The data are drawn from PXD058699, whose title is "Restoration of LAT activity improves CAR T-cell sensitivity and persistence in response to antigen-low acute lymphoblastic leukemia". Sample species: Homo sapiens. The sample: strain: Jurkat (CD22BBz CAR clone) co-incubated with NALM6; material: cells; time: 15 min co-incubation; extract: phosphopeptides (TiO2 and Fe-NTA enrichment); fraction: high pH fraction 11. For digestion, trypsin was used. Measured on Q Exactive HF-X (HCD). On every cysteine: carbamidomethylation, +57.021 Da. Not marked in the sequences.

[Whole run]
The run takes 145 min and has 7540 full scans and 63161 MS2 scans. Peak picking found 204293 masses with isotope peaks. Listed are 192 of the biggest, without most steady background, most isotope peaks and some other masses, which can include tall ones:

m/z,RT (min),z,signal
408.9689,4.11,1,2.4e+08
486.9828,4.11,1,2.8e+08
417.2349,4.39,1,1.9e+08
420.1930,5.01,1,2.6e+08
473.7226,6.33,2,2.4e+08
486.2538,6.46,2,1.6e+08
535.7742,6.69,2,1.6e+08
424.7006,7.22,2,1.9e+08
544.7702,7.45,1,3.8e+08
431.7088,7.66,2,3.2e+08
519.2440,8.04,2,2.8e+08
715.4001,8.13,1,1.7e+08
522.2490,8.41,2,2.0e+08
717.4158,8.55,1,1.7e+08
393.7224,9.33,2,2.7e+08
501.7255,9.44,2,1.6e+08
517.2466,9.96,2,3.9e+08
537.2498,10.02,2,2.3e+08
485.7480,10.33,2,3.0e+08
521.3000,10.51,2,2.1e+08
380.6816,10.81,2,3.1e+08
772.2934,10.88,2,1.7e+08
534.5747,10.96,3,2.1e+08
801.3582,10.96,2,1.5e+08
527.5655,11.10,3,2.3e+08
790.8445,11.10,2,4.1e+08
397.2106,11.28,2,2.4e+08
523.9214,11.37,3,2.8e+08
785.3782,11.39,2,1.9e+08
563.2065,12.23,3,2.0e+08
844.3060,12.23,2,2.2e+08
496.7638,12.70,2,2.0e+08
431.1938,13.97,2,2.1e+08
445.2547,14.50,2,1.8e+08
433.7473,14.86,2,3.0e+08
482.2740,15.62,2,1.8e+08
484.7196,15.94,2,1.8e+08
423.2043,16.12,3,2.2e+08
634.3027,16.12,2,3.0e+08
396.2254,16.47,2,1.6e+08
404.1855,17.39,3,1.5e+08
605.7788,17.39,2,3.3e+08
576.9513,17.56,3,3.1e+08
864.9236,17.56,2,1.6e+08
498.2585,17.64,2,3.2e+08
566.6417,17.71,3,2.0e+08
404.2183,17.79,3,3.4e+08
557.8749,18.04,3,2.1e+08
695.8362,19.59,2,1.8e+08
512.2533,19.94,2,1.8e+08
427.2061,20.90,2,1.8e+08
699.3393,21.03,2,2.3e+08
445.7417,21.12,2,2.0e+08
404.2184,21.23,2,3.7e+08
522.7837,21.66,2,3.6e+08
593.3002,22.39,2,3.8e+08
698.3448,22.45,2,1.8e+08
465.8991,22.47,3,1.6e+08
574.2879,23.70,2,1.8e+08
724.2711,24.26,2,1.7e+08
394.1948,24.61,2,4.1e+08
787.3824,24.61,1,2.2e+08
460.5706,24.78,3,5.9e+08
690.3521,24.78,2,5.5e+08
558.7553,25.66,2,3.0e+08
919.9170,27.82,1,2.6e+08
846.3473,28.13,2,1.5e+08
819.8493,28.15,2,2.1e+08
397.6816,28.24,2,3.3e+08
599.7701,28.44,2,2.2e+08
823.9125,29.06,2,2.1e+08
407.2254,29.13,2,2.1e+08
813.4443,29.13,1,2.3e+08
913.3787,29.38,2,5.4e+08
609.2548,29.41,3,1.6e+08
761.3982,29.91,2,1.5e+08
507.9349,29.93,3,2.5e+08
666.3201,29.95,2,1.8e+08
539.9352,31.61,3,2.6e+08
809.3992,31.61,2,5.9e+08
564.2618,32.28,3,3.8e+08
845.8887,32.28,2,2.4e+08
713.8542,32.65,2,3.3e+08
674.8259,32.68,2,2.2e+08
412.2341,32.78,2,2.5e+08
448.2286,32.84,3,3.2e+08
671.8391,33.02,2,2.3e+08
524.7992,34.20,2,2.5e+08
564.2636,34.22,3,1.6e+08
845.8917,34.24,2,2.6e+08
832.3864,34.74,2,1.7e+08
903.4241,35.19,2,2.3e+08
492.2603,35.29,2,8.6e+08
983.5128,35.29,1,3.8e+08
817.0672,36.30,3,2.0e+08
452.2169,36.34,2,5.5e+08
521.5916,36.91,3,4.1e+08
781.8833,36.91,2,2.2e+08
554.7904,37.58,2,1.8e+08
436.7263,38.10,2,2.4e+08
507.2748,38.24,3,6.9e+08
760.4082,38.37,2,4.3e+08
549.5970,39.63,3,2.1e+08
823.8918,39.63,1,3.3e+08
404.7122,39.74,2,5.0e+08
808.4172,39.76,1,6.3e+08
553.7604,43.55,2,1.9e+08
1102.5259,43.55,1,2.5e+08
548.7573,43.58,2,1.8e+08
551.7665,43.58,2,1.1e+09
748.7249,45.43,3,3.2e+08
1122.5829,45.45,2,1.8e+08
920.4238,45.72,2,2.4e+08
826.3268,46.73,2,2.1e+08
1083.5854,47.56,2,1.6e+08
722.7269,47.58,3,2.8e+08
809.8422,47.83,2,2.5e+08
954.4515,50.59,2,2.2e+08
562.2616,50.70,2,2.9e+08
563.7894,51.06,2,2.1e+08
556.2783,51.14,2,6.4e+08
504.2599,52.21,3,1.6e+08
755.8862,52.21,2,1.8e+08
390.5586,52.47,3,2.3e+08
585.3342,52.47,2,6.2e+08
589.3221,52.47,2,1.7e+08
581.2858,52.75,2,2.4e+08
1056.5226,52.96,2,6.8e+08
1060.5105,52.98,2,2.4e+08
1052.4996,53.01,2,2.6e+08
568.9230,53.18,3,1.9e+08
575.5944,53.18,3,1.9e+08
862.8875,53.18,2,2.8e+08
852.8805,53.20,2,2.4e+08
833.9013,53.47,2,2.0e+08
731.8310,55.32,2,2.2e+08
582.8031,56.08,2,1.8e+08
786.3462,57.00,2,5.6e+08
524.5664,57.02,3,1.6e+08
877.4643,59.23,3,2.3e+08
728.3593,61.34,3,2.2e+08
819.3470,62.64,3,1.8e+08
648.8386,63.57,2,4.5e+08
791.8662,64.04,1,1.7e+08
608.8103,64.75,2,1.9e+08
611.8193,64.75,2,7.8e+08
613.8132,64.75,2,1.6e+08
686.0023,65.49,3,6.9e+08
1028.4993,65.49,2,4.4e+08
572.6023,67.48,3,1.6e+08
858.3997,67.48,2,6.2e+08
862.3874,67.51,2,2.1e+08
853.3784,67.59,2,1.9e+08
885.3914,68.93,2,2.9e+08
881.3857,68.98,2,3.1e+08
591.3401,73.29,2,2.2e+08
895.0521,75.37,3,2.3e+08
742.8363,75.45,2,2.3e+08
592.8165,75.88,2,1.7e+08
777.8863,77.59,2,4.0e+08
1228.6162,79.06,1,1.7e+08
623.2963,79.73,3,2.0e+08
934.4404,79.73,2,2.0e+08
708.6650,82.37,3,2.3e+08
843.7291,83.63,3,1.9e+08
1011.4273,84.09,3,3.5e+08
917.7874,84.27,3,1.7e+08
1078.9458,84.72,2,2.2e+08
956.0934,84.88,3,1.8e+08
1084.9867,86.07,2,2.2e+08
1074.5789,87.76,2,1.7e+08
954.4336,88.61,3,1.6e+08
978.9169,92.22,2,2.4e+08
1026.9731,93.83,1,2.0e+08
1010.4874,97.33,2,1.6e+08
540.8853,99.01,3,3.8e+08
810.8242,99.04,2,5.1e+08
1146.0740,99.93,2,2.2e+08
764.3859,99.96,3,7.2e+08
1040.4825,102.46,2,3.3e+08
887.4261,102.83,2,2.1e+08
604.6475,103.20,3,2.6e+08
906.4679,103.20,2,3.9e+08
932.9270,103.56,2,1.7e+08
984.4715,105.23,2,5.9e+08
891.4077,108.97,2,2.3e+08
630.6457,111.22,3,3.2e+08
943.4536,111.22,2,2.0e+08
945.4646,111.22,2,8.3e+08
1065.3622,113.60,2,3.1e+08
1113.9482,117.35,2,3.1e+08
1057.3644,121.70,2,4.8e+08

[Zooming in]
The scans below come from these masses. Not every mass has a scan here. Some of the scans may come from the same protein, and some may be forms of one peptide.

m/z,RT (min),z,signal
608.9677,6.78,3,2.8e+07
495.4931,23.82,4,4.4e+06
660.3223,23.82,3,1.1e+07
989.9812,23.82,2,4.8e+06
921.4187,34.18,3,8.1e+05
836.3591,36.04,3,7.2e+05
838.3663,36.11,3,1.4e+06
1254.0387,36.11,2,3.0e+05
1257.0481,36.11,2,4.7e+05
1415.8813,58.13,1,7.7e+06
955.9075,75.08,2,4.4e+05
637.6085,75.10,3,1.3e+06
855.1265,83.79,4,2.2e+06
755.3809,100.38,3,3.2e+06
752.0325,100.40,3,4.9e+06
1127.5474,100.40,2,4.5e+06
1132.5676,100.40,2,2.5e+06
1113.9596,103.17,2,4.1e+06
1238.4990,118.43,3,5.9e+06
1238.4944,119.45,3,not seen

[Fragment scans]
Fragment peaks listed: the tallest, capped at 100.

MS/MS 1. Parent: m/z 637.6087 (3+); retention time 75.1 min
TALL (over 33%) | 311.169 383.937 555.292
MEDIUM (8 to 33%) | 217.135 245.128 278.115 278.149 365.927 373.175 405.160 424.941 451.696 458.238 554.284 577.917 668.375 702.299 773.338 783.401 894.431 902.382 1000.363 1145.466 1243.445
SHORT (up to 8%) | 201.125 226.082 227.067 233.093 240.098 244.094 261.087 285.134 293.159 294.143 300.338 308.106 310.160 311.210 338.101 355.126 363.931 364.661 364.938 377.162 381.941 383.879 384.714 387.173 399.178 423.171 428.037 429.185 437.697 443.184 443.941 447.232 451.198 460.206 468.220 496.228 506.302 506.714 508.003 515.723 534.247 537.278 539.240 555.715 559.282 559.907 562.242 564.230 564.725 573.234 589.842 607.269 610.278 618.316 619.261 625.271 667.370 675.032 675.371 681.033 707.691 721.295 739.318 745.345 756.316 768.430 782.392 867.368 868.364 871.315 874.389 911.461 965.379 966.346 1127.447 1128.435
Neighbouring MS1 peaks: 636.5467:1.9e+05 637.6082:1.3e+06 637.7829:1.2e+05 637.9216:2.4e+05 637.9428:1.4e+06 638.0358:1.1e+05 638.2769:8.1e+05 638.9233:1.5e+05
Assigned peaks: 311.169 [y2 +CK(+4)], 458.238 [y3 +F], 555.292 [y4 +P], 278.149 [y4^2+], 668.375 [y5 +L], 783.401 [y6 +D], 911.461 [y7 +Q], 278.115 [b2 +YN], 562.242 [b4 +FH], 619.261 [b5 +G], 871.315 [b7 +T(ph)A], 1000.363 [b8 +E], 1243.445 [b10 +QD], 293.159 [y2-18], 294.143 [y2-17], 537.278 [y4-18], 894.431 [y7-17], 447.232 [y7-18^2+], 261.087 [b2-17], 702.299 [b6-98], 773.338 [b7-98], 387.173 [b7-98^2+], 902.382 [b8-98], 451.696 [b8-98^2+], 515.723 [b9-98^2+], 1145.466 [b10-98], 573.234 [b10-98^2+], 534.247 [a4], 217.135 [internal PF-28], 244.094 [internal QD], 245.128 [internal PF], 285.134 [internal FH], 308.106 [internal FC], 399.178 [internal NFH], 405.160 [internal PFC]
Likeliest peptide: YNFHGT(ph)AEQDLPFCK(+4)
Assignment confidence: 0.99
Source protein: Tyrosine-protein kinase CSK (CSK, P41240)

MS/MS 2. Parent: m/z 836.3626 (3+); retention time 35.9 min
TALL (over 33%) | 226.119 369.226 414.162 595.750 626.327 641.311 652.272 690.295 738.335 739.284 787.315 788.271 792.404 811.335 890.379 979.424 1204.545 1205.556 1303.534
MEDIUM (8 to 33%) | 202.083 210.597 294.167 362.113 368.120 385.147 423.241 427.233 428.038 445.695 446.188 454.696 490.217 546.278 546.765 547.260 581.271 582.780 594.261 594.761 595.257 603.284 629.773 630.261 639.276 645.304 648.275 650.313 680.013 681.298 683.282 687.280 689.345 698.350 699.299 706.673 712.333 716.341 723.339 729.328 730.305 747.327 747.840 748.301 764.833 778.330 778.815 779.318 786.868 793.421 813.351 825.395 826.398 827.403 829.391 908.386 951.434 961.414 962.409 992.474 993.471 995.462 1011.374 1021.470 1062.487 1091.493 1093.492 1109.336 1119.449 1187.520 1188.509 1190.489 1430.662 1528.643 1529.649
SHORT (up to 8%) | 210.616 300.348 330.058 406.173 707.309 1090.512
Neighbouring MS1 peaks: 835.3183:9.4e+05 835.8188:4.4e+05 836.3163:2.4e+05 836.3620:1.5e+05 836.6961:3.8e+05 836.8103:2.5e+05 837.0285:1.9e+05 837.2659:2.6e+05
Assigned peaks: 626.327 [y5], 890.379 [y7 +PS(ph)], 445.695 [y7^2+], 1119.449 [y10 +GGD], 1303.534 [y12 +PS], 652.272 [y12^2+], 1528.643 [y14 +PQ], 764.833 [y14^2+], 202.083 [b3 +GSG], 683.282 [b7], 811.335 [b8 +Q], 406.173 [b8^2+], 908.386 [b9 +P], 454.696 [b9^2+], 979.424 [b10 +A], 490.217 [b10^2+], 1204.545 [b12 +PQ], 792.404 [y7-98], 1021.470 [y10-98], 1205.556 [y12-98], 603.284 [y12-98^2+], 1430.662 [y14-98], 992.474 [y19-98^2+], 446.188 [b9-17^2+], 961.414 [b10-18], 962.409 [b10-17], 1187.520 [b12-17], 594.261 [b12-17^2+], 951.434 [a10], 362.113 [internal PS(ph)P], 414.162 [internal PSGGD], 1529.649 [y14 iso1]
Likeliest peptide: GSGHSQEQPAPQPSGGDPS(ph)PPQER
Assignment confidence: 0.90
Source protein: Caskin-2 (CASKIN2, Q8WXE0)

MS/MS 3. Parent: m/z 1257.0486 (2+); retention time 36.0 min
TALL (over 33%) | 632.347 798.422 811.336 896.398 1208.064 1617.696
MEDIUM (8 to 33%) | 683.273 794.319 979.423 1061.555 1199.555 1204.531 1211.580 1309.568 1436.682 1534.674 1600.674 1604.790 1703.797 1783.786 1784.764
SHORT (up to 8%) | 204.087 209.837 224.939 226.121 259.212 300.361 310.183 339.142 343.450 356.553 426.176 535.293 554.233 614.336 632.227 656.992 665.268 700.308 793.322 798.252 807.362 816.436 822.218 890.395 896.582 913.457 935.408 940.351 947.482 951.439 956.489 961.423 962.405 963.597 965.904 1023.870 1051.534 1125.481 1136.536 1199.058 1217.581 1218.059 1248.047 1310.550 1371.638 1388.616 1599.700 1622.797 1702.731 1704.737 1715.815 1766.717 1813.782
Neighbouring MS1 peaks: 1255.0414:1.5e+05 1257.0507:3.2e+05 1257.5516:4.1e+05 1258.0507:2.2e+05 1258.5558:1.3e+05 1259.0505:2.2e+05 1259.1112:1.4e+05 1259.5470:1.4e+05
Compared with scan 2, the neutral mass is about 6.02 Da heavier. Recurring here: that scan's b7, b8, b10 and b12. Moved by the same mass: scan 2's y5 to 632.347, y7 to 896.398, y10 to 1125.481, y12 to 1309.568, y14 to 1534.674.
Assigned peaks: 310.183 [y2 +ER(+6)], 535.293 [y4 +PQ], 632.347 [y5 +P], 896.398 [y7 +PS(ph)], 1125.481 [y10 +GGD], 1309.568 [y12 +PS], 1534.674 [y14 +PQ], 339.142 [b4], 426.176 [b5 +S], 554.233 [b6 +Q], 683.273 [b7 +E], 811.336 [b8 +Q], 979.423 [b10 +PA], 1204.531 [b12 +PQ], 1388.616 [b14 +PS], 1617.696 [b17 +GGD], 614.336 [y5-18], 798.422 [y7-98], 913.457 [y8-98], 1211.580 [y12-98], 1436.682 [y14-98], 1604.790 [y16-98], 1813.782 [y17-17], 665.268 [b7-18], 793.322 [b8-18], 794.319 [b8-17], 961.423 [b10-18], 962.405 [b10-17], 1599.700 [b17-18], 1600.674 [b17-17], 1783.786 [b19-98], 1208.064 [parent-98^2+], 1248.047 [parent-18^2+], 226.121 [internal QP]
Likeliest peptide: GSGHSQEQPAPQPSGGDPS(ph)PPQER(+6)
Assignment confidence: 0.99
Source protein: Caskin-2 (CASKIN2, Q8WXE0)

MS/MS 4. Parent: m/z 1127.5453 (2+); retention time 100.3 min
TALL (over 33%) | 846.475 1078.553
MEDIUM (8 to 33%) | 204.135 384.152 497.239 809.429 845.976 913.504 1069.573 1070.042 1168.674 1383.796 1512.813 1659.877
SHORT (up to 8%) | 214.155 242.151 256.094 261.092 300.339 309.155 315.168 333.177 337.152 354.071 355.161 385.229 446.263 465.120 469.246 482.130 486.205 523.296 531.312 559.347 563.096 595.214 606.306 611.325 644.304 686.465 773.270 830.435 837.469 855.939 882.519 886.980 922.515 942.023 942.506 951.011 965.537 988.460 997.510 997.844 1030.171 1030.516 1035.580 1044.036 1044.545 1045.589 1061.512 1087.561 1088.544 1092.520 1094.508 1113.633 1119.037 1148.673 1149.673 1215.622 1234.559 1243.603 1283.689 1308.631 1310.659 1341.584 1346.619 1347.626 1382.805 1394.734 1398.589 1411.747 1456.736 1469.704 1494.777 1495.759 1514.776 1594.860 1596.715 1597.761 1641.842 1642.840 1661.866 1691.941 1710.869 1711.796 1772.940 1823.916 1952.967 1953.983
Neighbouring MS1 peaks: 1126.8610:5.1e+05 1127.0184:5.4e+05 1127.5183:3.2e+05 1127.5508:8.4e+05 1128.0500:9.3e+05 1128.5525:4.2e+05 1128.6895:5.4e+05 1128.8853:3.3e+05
Assigned peaks: 204.135 [y2 +GK], 333.177 [y3 +E], 446.263 [y4 +L], 559.347 [y5 +L], 913.504 [y8 +PEQ], 1168.674 [y10 +VR], 1283.689 [y11 +D], 1411.747 [y12 +Q], 1512.813 [y13 +T], 1659.877 [y14 +F], 830.435 [y14^2+], 1772.940 [y15 +I], 886.980 [y15^2+], 951.011 [y16^2+ +Q], 1044.036 [y18^2+ +GE], 354.071 [b3 +S(ph)GE], 482.130 [b4 +Q], 595.214 [b5 +I], 1341.584 [b11], 315.168 [y3-18], 1394.734 [y12-17], 1494.777 [y13-18], 1495.759 [y13-17], 1641.842 [y14-18], 1642.840 [y14-17], 942.023 [y16-18^2+], 942.506 [y16-17^2+], 256.094 [b3-98], 384.152 [b4-98], 497.239 [b5-98], 644.304 [b6-98], 1243.603 [b11-98], 1469.704 [b13-98], 1597.761 [b14-98], 1710.869 [b15-98], 855.939 [b15-98^2+], 1823.916 [b16-98], 1952.967 [b17-98], 1078.553 [parent-98^2+], 1119.037 [parent-17^2+], 214.155 [internal QI-28], 242.151 [internal QI], 337.152 [internal PEQ-18], 355.161 [internal PEQ], 1044.545 [y18^2+ iso1], 1953.983 [b17-98 iso1]
Likeliest peptide: S(ph)GEQIFTQDVRPEQLLEGK
Assignment confidence: 0.99
Source protein: Caskin-2 (CASKIN2, Q8WXE0)

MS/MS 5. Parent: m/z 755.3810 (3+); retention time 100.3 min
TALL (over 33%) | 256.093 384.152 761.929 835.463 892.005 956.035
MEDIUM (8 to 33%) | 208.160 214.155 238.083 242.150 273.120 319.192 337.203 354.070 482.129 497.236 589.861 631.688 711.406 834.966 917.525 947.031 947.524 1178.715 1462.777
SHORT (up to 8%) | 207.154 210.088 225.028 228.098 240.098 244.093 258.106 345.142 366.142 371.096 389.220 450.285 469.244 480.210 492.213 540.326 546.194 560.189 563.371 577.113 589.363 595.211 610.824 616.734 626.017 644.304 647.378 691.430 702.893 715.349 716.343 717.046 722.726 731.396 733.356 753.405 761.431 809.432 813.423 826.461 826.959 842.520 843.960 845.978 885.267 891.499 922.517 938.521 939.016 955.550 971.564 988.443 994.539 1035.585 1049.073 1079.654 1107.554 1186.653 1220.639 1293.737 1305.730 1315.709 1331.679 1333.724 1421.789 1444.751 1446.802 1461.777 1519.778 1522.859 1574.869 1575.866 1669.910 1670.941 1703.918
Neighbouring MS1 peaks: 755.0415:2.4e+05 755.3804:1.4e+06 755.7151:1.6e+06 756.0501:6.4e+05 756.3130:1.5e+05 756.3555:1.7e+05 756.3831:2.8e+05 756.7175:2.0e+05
Compared with scan 4, this peptide measures about 10.05 Da heavier. Recurring here: that scan's b3, b4 and b5. Moved by the same mass: that scan's y10 to 1178.715, y11 to 1293.737, y12 to 1421.789, y13 to 1522.859, y14 to 1669.910.
Assigned peaks: 208.160 [y2 +GK(+4)], 337.203 [y3 +E], 450.285 [y4 +L], 563.371 [y5 +L], 691.430 [y6 +Q], 917.525 [y8 +PE], 1079.654 [y9 +R(+6)], 540.326 [y9^2+], 1178.715 [y10 +V], 589.861 [y10^2+], 1293.737 [y11 +D], 647.378 [y11^2+], 1421.789 [y12 +Q], 711.406 [y12^2+], 1522.859 [y13 +T], 761.929 [y13^2+], 1669.910 [y14 +F], 835.463 [y14^2+], 892.005 [y15^2+ +I], 956.035 [y16^2+ +Q], 1049.073 [y18^2+ +GE], 225.028 [b2 +S(ph)G], 354.070 [b3 +E], 482.129 [b4 +Q], 595.211 [b5 +I], 319.192 [y3-18], 702.893 [y12-17^2+], 826.461 [y14-18^2+], 947.031 [y16-18^2+], 947.524 [y16-17^2+], 256.093 [b3-98], 384.152 [b4-98], 497.236 [b5-98], 644.304 [b6-98], 988.443 [b9-98], 722.726 [parent-98^3+], 214.155 [internal QI-28], 242.150 [internal QI], 244.093 [internal QD], 345.142 [internal TQD], 389.220 [internal QIF], 492.213 [internal FTQD], 826.959 [y14-18^2+ iso1]
Likeliest peptide: S(ph)GEQIFTQDVR(+6)PEQLLEGK(+4)
Assignment confidence: 0.99
Source protein: Caskin-2 (CASKIN2, Q8WXE0)

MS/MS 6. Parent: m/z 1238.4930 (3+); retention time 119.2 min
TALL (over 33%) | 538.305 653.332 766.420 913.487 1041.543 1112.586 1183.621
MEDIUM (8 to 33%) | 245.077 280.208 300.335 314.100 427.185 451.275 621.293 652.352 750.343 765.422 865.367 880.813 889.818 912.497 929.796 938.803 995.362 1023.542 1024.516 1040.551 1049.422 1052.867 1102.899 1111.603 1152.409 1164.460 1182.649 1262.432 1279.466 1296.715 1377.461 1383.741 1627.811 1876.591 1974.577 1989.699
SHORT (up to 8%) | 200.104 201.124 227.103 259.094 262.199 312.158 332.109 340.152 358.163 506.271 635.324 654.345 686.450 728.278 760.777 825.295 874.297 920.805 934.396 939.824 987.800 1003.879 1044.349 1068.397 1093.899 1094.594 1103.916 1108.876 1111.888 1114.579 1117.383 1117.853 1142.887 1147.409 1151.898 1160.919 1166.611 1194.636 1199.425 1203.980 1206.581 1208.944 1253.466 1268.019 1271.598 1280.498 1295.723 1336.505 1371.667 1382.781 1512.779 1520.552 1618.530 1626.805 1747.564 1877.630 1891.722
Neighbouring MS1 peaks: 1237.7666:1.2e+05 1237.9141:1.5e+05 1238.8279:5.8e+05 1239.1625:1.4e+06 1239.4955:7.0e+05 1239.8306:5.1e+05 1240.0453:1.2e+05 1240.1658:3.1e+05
Assigned peaks: 280.208 [y2 +VR(+6)], 451.275 [y4 +GN], 538.305 [y5 +S], 652.352 [y6 +N], 765.422 [y7 +L], 912.497 [y8 +F], 1040.551 [y9 +Q], 1111.603 [y10 +A], 1182.649 [y11 +A], 1295.723 [y12 +L], 1382.781 [y13 +S], 1626.805 [y15 +DE], 262.199 [b2 +VR(+6)], 506.271 [b4 +ED], 621.293 [b5 +D], 750.343 [b6 +E], 865.367 [b7 +D], 1147.409 [b9 +S(ph)D], 1262.432 [b10 +D], 1377.461 [b11 +D], 1974.577 [b16], 987.800 [b16^2+], 1044.349 [b17^2+ +I], 635.324 [y6-17], 1023.542 [y9-17], 1094.594 [y10-17], 934.396 [b8-98], 1049.422 [b9-98], 1164.460 [b10-98], 1279.466 [b11-98], 1336.505 [b12-98], 1618.530 [b14-98], 1747.564 [b15-98], 874.297 [b15-98^2+], 1876.591 [b16-98], 938.803 [b16-98^2+], 1989.699 [b17-98], 995.362 [b17-98^2+], 1052.867 [b18-98^2+], 1117.383 [b19-98^2+], 1160.919 [b20-98^2+], 314.100 [internal DES-18], 332.109 [internal DES], 340.152 [internal EID-18], 358.163 [internal EID]
Likeliest peptide: VR(+6)EDDEDS(ph)DDDGS(ph)DEEIDESLAAQFLNSGNVR(+6)
Assignment confidence: 0.99
Source protein: E3 ubiquitin-protein ligase TRIP12 (TRIP12, Q14669)

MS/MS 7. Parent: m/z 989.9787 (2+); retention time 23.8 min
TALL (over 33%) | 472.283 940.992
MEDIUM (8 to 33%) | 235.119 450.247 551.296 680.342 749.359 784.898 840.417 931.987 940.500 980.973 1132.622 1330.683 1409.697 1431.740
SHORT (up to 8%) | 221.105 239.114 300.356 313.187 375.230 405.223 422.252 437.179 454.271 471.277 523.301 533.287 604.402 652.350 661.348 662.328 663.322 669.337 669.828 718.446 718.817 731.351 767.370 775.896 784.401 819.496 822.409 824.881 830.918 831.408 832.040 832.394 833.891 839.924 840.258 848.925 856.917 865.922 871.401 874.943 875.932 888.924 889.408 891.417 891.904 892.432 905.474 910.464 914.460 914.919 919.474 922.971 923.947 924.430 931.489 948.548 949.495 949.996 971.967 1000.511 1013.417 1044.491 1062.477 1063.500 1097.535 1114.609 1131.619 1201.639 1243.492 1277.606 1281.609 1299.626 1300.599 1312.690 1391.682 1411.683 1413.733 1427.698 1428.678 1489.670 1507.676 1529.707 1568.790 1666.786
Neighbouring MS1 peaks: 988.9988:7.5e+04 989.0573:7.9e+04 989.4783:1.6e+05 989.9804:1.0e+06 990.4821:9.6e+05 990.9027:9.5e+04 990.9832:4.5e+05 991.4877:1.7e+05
Assigned peaks: 375.230 [y3 +HSK(+4)], 472.283 [y4 +P], 604.402 [y5 +K(+4)], 718.446 [y6 +N], 819.496 [y7 +T], 948.548 [y8 +E], 1132.622 [y10 +PS], 1299.626 [y11 +S(ph)], 1428.678 [y12 +E], 1529.707 [y13 +T], 1666.786 [y14 +H], 833.891 [y14^2+], 313.187 [b3 +ALQ], 450.247 [b4 +H], 551.296 [b5 +T], 680.342 [b6 +E], 1507.676 [b13], 871.401 [b15^2+ +PH], 914.919 [b16^2+ +S], 454.271 [y4-18], 1114.609 [y10-18], 1201.639 [y11-98], 1281.609 [y11-18], 1330.683 [y12-98], 1431.740 [y13-98], 1568.790 [y14-98], 784.898 [y14-98^2+], 824.881 [y14-18^2+], 848.925 [y15-98^2+], 888.924 [y15-18^2+], 889.408 [y15-17^2+], 905.474 [y16-98^2+], 533.287 [b5-18], 662.328 [b6-18], 663.322 [b6-17], 749.359 [b7-98], 1013.417 [b9-18], 1062.477 [b10-98], 1243.492 [b11-18], 1409.697 [b13-98], 1489.670 [b13-18], 822.409 [b15-98^2+], 865.922 [b16-98^2+], 422.252 [a4], 523.301 [a5], 940.992 [parent-98^2+], 980.973 [parent-18^2+], 221.105 [internal HT-18], 235.119 [internal PH], 239.114 [internal HT], 661.348 [internal PSETNK(+4)]
Likeliest peptide: ALQHTES(ph)PSETNK(+4)PHSK(+4)
Assignment confidence: 0.90
Other possibilities: ALQHTESPS(ph)ETNK(+4)PHSK(+4) [0.10]
The fragments leave the site open.
Source protein: E3 ubiquitin-protein ligase TRIP12 (TRIP12, Q14669)

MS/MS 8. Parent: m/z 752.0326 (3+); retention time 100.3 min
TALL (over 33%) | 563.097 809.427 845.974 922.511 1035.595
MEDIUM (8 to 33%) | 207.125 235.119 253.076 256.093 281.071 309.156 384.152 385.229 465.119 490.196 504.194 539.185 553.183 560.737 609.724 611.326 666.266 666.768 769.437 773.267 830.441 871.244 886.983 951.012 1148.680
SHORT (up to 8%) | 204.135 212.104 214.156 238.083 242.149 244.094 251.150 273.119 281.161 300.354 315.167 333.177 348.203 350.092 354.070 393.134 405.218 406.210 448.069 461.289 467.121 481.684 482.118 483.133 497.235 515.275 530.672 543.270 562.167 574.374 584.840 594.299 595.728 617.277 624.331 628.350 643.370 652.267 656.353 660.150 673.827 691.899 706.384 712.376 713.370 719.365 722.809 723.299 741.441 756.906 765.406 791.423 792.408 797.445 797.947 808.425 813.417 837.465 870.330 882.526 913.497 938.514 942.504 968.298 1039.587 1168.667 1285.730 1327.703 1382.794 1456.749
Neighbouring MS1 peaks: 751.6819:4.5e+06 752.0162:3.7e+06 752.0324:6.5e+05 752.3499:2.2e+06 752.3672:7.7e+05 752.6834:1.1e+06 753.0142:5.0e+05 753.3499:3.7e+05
The same neutral mass as scan 4, at another charge and at about the same time. The peaks in common include scan 4's b3, y2, y3, y8, y10, y14^2+, y15^2+ and y16^2+.
Assigned peaks: 204.135 [y2 +GK], 333.177 [y3 +E], 913.497 [y8], 1168.667 [y10 +VR], 584.840 [y10^2+], 706.384 [y12^2+ +QD], 756.906 [y13^2+ +T], 830.441 [y14^2+ +F], 886.983 [y15^2+ +I], 951.012 [y16^2+ +Q], 354.070 [b3 +S(ph)GE], 315.167 [y3-18], 942.504 [y16-17^2+], 256.093 [b3-98], 384.152 [b4-98], 497.235 [b5-98]
Likeliest peptide: S(ph)GEQIFTQDVRPEQLLEGK
Assignment confidence: 0.90
Source protein: Caskin-2 (CASKIN2, Q8WXE0)

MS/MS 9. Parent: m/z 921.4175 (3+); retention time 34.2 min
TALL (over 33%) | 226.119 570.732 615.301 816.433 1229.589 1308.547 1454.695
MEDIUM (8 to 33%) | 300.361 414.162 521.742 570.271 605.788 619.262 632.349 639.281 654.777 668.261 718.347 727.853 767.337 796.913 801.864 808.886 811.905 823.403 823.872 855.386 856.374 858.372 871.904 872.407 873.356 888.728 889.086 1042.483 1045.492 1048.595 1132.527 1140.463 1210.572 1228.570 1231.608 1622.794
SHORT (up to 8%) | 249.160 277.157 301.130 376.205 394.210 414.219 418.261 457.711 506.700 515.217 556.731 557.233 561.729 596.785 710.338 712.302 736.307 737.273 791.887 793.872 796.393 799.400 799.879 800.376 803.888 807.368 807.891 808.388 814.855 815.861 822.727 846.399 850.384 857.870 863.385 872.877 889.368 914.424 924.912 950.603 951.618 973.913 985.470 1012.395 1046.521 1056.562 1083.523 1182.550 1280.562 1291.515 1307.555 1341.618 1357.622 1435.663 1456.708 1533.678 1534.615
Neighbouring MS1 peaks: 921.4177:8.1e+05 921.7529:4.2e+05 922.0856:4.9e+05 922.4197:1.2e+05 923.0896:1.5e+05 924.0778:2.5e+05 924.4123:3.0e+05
Assigned peaks: 632.349 [y5], 816.433 [y7 +PS], 1045.492 [y10 +GGD], 1132.527 [y11 +S], 1229.589 [y12 +P], 615.301 [y12^2+], 1357.622 [y13 +Q], 1454.695 [y14 +P], 727.853 [y14^2+], 1622.794 [y16 +PA], 811.905 [y16^2+], 668.261 [b6], 1012.395 [b9 +SQE], 506.700 [b9^2+], 1140.463 [b10 +Q], 570.732 [b10^2+], 619.262 [b11^2+ +P], 1308.547 [b12 +A], 654.777 [b12^2+], 1533.678 [b14 +PQ], 767.337 [b14^2+], 815.861 [b15^2+ +P], 973.913 [b19^2+], 799.400 [y7-17], 376.205 [b4-98], 737.273 [b7-18], 914.424 [b9-98], 457.711 [b9-98^2+], 1042.483 [b10-98], 521.742 [b10-98^2+], 561.729 [b10-18^2+], 570.271 [b11-98^2+], 1210.572 [b12-98], 1291.515 [b12-17], 605.788 [b12-98^2+], 1435.663 [b14-98], 718.347 [b14-98^2+], 850.384 [b16-18^2+], 924.912 [b19-98^2+], 226.119 [internal QP], 394.210 [internal QPAP], 414.162 [internal PSGGD]
Likeliest peptide: SR(+6)GS(ph)GHSQEQPAPQPSGGDPSPPQER(+6)
Assignment confidence: 0.70
Other possibilities: SR(+6)GSGHS(ph)QEQPAPQPSGGDPSPPQER(+6) [0.10]; S(ph)R(+6)GSGHSQEQPAPQPSGGDPSPPQER(+6) [0.10]
The fragments leave the site open.
Source protein: Caskin-2 (CASKIN2, Q8WXE0)

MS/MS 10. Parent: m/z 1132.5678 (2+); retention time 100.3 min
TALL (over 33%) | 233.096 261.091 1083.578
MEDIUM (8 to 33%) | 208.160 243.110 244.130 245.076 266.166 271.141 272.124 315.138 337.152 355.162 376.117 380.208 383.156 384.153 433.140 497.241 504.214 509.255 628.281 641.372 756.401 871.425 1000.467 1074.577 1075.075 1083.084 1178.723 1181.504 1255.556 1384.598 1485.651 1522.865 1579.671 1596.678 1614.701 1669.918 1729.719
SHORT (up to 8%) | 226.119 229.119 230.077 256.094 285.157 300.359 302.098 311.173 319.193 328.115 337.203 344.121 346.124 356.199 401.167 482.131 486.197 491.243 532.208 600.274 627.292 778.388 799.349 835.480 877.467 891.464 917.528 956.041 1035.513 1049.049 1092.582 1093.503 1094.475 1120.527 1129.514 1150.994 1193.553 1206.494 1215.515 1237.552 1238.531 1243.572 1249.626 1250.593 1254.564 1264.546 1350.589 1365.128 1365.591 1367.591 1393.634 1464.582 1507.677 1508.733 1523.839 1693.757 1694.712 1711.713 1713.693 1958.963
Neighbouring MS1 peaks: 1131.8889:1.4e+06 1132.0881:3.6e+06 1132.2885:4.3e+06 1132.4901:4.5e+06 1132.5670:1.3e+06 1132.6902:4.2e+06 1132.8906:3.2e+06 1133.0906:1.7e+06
The same neutral mass as scan 5, in a different charge state and at about the same time. Recurring here: that scan's y2, y3, y8, y10, y13, y14, y16^2+ and y18^2+.
Assigned peaks: 208.160 [y2 +GK(+4)], 337.203 [y3 +E], 917.528 [y8], 1178.723 [y10 +VR(+6)], 1522.865 [y13 +TQD], 1669.918 [y14 +F], 956.041 [y16^2+ +QI], 1049.049 [y18^2+ +GE], 482.131 [b4], 319.193 [y3-18], 256.094 [b3-98], 384.153 [b4-98], 497.241 [b5-98], 1249.626 [b11-98], 1958.963 [b17-98], 1083.578 [parent-98^2+], 337.152 [internal PEQ-18], 355.162 [internal PEQ]
Likeliest peptide: S(ph)GEQIFTQDVR(+6)PEQLLEGK(+4)
Assignment confidence: 0.99
Source protein: Caskin-2 (CASKIN2, Q8WXE0)

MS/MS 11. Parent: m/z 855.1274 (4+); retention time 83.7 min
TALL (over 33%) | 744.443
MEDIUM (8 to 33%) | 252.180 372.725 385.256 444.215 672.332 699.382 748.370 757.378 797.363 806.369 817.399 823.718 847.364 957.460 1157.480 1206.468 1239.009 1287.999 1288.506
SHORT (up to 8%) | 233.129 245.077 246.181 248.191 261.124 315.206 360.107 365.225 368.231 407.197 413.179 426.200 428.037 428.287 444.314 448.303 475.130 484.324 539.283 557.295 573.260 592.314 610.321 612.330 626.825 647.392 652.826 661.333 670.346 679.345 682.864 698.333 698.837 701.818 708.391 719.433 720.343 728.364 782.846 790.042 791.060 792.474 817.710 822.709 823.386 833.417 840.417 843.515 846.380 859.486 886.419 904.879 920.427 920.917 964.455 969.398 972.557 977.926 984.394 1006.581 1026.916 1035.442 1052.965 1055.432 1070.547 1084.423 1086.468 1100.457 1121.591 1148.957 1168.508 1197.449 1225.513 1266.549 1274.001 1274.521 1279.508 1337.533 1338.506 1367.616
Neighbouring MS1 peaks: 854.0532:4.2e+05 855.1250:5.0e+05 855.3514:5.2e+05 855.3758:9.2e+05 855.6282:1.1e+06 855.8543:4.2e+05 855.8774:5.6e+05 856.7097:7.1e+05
Assigned peaks: 385.256 [y3 +PLR], 484.324 [y4 +V], 647.392 [y5 +Y], 744.443 [y6 +P], 372.725 [y6^2+], 843.515 [y7 +V], 1006.581 [y8 +Y], 1121.591 [y9 +D], 444.215 [b4], 573.260 [b5 +E], 672.332 [b6 +V], 840.417 [b8 +PA], 782.846 [b15^2+], 847.364 [b16^2+ +E], 904.879 [b17^2+ +D], 969.398 [b18^2+ +E], 1026.916 [b19^2+ +D], 1084.423 [b20^2+ +D], 1148.957 [b21^2+ +E], 1206.468 [b22^2+ +D], 1287.999 [b23^2+ +Y], 1337.533 [b24^2+ +V], 368.231 [y3-17], 823.386 [b8-17], 698.333 [b14-98^2+], 920.427 [b18-98^2+], 977.926 [b19-98^2+], 1035.442 [b20-98^2+], 1157.480 [b22-98^2+], 1197.449 [b22-18^2+], 1239.009 [b23-98^2+], 233.129 [internal PY-28], 245.077 [internal DE], 261.124 [internal PY], 360.107 [internal DED], 475.130 [internal DEDD], 698.837 [b14-98^2+ iso1], 1288.506 [b23^2+ iso1]
Likeliest peptide: ARTDEVPAGGS(ph)RSEAEDEDDEDYVPYVPLR
Assignment confidence: 0.50
Other possibilities: ARTDEVPAGGSRS(ph)EAEDEDDEDYVPYVPLR [0.50]
The fragments leave the site open.
Source protein: Probable ATP-dependent RNA helicase DDX41 (DDX41, Q9UJV9)

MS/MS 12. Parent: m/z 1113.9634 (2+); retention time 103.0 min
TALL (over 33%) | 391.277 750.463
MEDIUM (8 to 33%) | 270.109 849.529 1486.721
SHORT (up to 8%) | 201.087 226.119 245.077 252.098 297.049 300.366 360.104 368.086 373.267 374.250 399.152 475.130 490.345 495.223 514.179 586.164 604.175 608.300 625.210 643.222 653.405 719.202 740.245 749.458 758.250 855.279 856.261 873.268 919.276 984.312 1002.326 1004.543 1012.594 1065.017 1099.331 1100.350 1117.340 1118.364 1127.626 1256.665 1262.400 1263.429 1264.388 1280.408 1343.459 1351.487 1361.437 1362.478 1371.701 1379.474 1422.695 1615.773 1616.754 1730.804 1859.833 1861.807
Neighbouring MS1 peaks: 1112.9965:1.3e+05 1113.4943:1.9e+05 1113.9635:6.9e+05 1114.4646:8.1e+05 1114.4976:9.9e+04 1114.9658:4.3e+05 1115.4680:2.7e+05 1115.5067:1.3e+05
Assigned peaks: 391.277 [y3 +PLR(+6)], 490.345 [y4 +V], 653.405 [y5 +Y], 750.463 [y6 +P], 849.529 [y7 +V], 1012.594 [y8 +Y], 1127.626 [y9 +D], 1256.665 [y10 +E], 1371.701 [y11 +D], 1486.721 [y12 +D], 1615.773 [y13 +E], 1730.804 [y14 +D], 1859.833 [y15 +E], 297.049 [b2 +S(ph)E], 368.086 [b3 +A], 373.267 [y3-18], 374.250 [y3-17], 270.109 [b3-98], 399.152 [b4-98], 514.179 [b5-98], 643.222 [b6-98], 758.250 [b7-98], 1002.326 [b9-98], 1117.340 [b10-98], 1280.408 [b11-98], 1379.474 [b12-98], 201.087 [internal EA], 245.077 [internal ED], 360.104 [internal DED], 475.130 [internal DEDD]
Likeliest peptide: S(ph)EAEDEDDEDYVPYVPLR(+6)
Assignment confidence: 0.99
Source protein: Probable ATP-dependent RNA helicase DDX41 (DDX41, Q9UJV9)

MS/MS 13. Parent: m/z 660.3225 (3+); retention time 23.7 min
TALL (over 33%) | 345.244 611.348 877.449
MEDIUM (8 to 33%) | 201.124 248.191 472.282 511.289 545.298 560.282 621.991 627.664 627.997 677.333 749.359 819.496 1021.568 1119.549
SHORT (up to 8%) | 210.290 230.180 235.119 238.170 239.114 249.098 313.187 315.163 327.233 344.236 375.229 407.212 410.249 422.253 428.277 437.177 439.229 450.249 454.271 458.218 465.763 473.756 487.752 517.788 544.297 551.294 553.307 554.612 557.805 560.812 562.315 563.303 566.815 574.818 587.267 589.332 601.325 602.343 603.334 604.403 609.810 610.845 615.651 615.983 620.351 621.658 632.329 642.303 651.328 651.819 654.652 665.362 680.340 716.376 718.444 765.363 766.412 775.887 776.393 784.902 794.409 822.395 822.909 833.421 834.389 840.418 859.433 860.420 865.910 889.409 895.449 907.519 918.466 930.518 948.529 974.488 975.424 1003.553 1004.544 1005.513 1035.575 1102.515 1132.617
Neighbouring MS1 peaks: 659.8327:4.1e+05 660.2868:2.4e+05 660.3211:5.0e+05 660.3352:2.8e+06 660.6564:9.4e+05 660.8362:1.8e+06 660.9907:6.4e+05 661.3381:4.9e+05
Same neutral mass as scan 7, in a different charge state and at about the same time. The peaks in common include that scan's b6, y3, y4, y5, y6, y7, y8 and y10.
Assigned peaks: 238.170 [y2 +SK(+4)], 375.229 [y3 +H], 472.282 [y4 +P], 604.403 [y5 +K(+4)], 718.444 [y6 +N], 819.496 [y7 +T], 410.249 [y7^2+], 948.529 [y8 +E], 1035.575 [y9 +S], 1132.617 [y10 +P], 566.815 [y10^2+], 765.363 [y13^2+ +TES(ph)], 313.187 [b3 +ALQ], 450.249 [b4 +H], 551.294 [b5 +T], 680.340 [b6 +E], 454.271 [y4-18], 930.518 [y8-18], 465.763 [y8-18^2+], 557.805 [y10-18^2+], 601.325 [y11-98^2+], 716.376 [y13-98^2+], 784.902 [y14-98^2+], 889.409 [y15-17^2+], 749.359 [b7-98], 822.395 [b15-98^2+], 865.910 [b16-98^2+], 422.253 [a4], 627.664 [parent-98^3+], 654.652 [parent-17^3+], 627.997 [parent-98^3+ iso1]
Likeliest peptide: ALQHTES(ph)PSETNK(+4)PHSK(+4)
Assignment confidence: 0.99
Source protein: E3 ubiquitin-protein ligase TRIP12 (TRIP12, Q14669)

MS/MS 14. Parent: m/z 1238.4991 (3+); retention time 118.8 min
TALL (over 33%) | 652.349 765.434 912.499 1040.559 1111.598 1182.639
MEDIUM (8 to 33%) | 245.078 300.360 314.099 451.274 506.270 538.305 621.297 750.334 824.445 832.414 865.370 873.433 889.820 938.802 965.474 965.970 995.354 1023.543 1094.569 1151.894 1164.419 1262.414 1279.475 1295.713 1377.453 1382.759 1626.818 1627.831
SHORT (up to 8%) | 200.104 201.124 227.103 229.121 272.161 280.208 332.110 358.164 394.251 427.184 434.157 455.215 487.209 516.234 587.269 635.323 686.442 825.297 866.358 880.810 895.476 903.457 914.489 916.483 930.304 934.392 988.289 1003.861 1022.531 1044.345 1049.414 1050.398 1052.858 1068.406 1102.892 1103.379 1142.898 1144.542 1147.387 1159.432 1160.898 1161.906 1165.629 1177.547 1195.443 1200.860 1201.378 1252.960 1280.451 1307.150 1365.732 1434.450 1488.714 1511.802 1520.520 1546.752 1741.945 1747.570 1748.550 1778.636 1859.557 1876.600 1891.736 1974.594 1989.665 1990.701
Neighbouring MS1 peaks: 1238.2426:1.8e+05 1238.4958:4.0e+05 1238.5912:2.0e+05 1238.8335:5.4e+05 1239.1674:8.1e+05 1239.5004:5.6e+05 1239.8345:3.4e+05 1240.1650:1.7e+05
Same precursor as scan 6 and at about the same time. The peaks in common include scan 6's y7, y8, y9, y10, y11, y12, y13 and y15.
Assigned peaks: 280.208 [y2 +VR(+6)], 394.251 [y3 +N], 451.274 [y4 +G], 538.305 [y5 +S], 652.349 [y6 +N], 765.434 [y7 +L], 912.499 [y8 +F], 1040.559 [y9 +Q], 1111.598 [y10 +A], 1182.639 [y11 +A], 1295.713 [y12 +L], 1382.759 [y13 +S], 1511.802 [y14 +E], 1626.818 [y15 +D], 506.270 [b4], 621.297 [b5 +D], 750.334 [b6 +E], 865.370 [b7 +D], 1147.387 [b9 +S(ph)D], 1262.414 [b10 +D], 1377.453 [b11 +D], 1434.450 [b12 +G], 1974.594 [b16], 1044.345 [b17^2+ +I], 635.323 [y6-17], 895.476 [y8-17], 1022.531 [y9-18], 1023.543 [y9-17], 1094.569 [y10-17], 1165.629 [y11-17], 1365.732 [y13-17], 1177.547 [y22-98^2+], 934.392 [b8-98], 1049.414 [b9-98], 1164.419 [b10-98], 1279.475 [b11-98], 1747.570 [b15-98], 1876.600 [b16-98], 938.802 [b16-98^2+], 1989.665 [b17-98], 995.354 [b17-98^2+], 1052.858 [b18-98^2+], 1160.898 [b20-98^2+], 1200.860 [b20-18^2+], 1201.378 [b20-17^2+], 1252.960 [b22-98^2+], 200.104 [internal AQ], 201.124 [internal SL], 229.121 [internal ID], 245.078 [internal ED], 272.161 [internal SLA], 314.099 [internal DES-18], 332.110 [internal DES], 358.164 [internal EID], 1627.831 [y15 iso1]
Likeliest peptide: VR(+6)EDDEDS(ph)DDDGS(ph)DEEIDESLAAQFLNSGNVR(+6)
Assignment confidence: 0.99
Source protein: E3 ubiquitin-protein ligase TRIP12 (TRIP12, Q14669)

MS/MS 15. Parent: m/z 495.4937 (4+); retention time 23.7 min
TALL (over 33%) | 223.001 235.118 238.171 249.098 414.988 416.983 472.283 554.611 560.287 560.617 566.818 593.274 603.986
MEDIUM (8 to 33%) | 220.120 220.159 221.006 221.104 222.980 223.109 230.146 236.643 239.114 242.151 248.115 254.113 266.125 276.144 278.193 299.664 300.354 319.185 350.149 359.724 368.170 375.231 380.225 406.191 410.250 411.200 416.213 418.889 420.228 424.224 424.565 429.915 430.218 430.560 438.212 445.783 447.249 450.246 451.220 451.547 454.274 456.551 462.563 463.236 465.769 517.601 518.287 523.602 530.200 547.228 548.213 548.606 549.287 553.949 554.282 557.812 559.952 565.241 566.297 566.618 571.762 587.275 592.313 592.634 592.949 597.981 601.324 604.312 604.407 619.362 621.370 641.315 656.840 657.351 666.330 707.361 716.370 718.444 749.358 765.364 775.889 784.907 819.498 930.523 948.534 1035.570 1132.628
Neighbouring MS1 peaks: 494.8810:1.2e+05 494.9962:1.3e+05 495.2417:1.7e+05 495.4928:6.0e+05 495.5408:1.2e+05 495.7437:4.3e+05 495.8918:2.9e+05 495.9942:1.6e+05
The same neutral mass as scan 13, at another charge and at about the same time. Shared peaks include that scan's y6, y7, y7^2+, y8, y9, y10, y10^2+ and y13^2+.
Assigned peaks: 238.171 [y2 +SK(+4)], 375.231 [y3 +H], 472.283 [y4 +P], 236.643 [y4^2+], 604.407 [y5 +K(+4)], 718.444 [y6 +N], 359.724 [y6^2+], 819.498 [y7 +T], 410.250 [y7^2+], 948.534 [y8 +E], 1035.570 [y9 +S], 518.287 [y9^2+], 1132.628 [y10 +P], 566.818 [y10^2+], 765.364 [y13^2+ +TES(ph)], 450.246 [b4], 220.159 [y2-18], 454.274 [y4-18], 930.523 [y8-18], 465.769 [y8-18^2+], 557.812 [y10-18^2+], 601.324 [y11-98^2+], 641.315 [y11-18^2+], 716.370 [y13-98^2+], 784.907 [y14-98^2+], 749.358 [b7-98]
Likeliest peptide: ALQHTES(ph)PSETNK(+4)PHSK(+4)
Assignment confidence: 0.95
Source protein: E3 ubiquitin-protein ligase TRIP12 (TRIP12, Q14669)

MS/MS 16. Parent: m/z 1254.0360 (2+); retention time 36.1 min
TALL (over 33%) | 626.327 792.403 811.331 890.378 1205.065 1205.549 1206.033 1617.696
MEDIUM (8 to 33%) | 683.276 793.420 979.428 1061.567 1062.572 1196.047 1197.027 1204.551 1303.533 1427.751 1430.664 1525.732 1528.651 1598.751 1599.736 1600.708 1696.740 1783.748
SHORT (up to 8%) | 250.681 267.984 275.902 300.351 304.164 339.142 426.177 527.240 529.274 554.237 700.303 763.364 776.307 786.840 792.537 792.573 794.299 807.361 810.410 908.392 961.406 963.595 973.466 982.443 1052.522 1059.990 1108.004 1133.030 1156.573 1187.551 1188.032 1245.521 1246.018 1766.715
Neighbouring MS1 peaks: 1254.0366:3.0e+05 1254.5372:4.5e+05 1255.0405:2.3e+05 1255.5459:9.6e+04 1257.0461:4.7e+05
The same neutral mass as scan 2, at another charge and at about the same time. Recurring here: that scan's b8, b9, b10, b12, y5, y7, y12 and y14.
Assigned peaks: 304.164 [y2 +ER], 529.274 [y4 +PQ], 626.327 [y5 +P], 890.378 [y7 +PS(ph)], 1303.533 [y12], 1528.651 [y14 +PQ], 1696.740 [y16 +PA], 339.142 [b4], 426.177 [b5 +S], 554.237 [b6 +Q], 683.276 [b7 +E], 811.331 [b8 +Q], 908.392 [b9 +P], 979.428 [b10 +A], 1204.551 [b12 +PQ], 1617.696 [b17], 776.307 [y6-17], 792.403 [y7-98], 1205.549 [y12-98], 1430.664 [y14-98], 1598.751 [y16-98], 1133.030 [y22-98^2+], 794.299 [b8-17], 961.406 [b10-18], 1783.748 [b19-98], 1205.065 [parent-98^2+], 1245.521 [parent-17^2+], 1246.018 [parent-17^2+ iso1]
Likeliest peptide: GSGHSQEQPAPQPSGGDPS(ph)PPQER
Assignment confidence: 0.99
Source protein: Caskin-2 (CASKIN2, Q8WXE0)

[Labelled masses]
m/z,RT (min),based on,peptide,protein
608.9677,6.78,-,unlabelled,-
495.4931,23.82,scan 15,ALQHTES(ph)PSETNK(+4)PHSK(+4),TRIP12
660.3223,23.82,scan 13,ALQHTES(ph)PSETNK(+4)PHSK(+4),TRIP12
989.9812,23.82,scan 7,ALQHTES(ph)PSETNK(+4)PHSK(+4) (site uncertain),TRIP12
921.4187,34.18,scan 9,SR(+6)GS(ph)GHSQEQPAPQPSGGDPSPPQER(+6) (site uncertain),CASKIN2
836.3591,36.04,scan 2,GSGHSQEQPAPQPSGGDPS(ph)PPQER,CASKIN2
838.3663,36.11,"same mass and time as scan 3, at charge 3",GSGHSQEQPAPQPSGGDPS(ph)PPQER(+6),CASKIN2
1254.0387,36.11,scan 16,GSGHSQEQPAPQPSGGDPS(ph)PPQER,CASKIN2
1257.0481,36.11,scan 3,GSGHSQEQPAPQPSGGDPS(ph)PPQER(+6),CASKIN2
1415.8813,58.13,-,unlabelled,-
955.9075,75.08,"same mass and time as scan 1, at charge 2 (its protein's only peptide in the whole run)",YNFHGT(ph)AEQDLPFCK(+4),CSK (rests on one peptide)
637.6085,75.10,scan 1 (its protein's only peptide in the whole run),YNFHGT(ph)AEQDLPFCK(+4),CSK (rests on one peptide)
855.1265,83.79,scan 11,ARTDEVPAGGS(ph)RSEAEDEDDEDYVPYVPLR (site uncertain),DDX41
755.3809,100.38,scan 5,S(ph)GEQIFTQDVR(+6)PEQLLEGK(+4),CASKIN2
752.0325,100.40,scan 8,S(ph)GEQIFTQDVRPEQLLEGK,CASKIN2
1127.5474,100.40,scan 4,S(ph)GEQIFTQDVRPEQLLEGK,CASKIN2
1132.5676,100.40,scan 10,S(ph)GEQIFTQDVR(+6)PEQLLEGK(+4),CASKIN2
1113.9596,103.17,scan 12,S(ph)EAEDEDDEDYVPYVPLR(+6),DDX41
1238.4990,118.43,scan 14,VR(+6)EDDEDS(ph)DDDGS(ph)DEEIDESLAAQFLNSGNVR(+6),TRIP12
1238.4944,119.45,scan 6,VR(+6)EDDEDS(ph)DDDGS(ph)DEEIDESLAAQFLNSGNVR(+6),TRIP12

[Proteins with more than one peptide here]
- Scans 2, 3, 4, 5, 8, 9, 10 and 16: 3 peptides of Caskin-2 (CASKIN2, Q8WXE0). These scans cover residues 471-489 and 705-730 of its 1202 residues.
- Scans 6, 7, 13, 14 and 15: 2 peptides of E3 ubiquitin-protein ligase TRIP12 (TRIP12, Q14669). These scans cover residues 94-110 and 1310-1341 of its 1992 residues.
- Scans 11 and 12: 2 peptides of Probable ATP-dependent RNA helicase DDX41 (DDX41, Q9UJV9). These scans cover residues 11-40 of its 622 residues.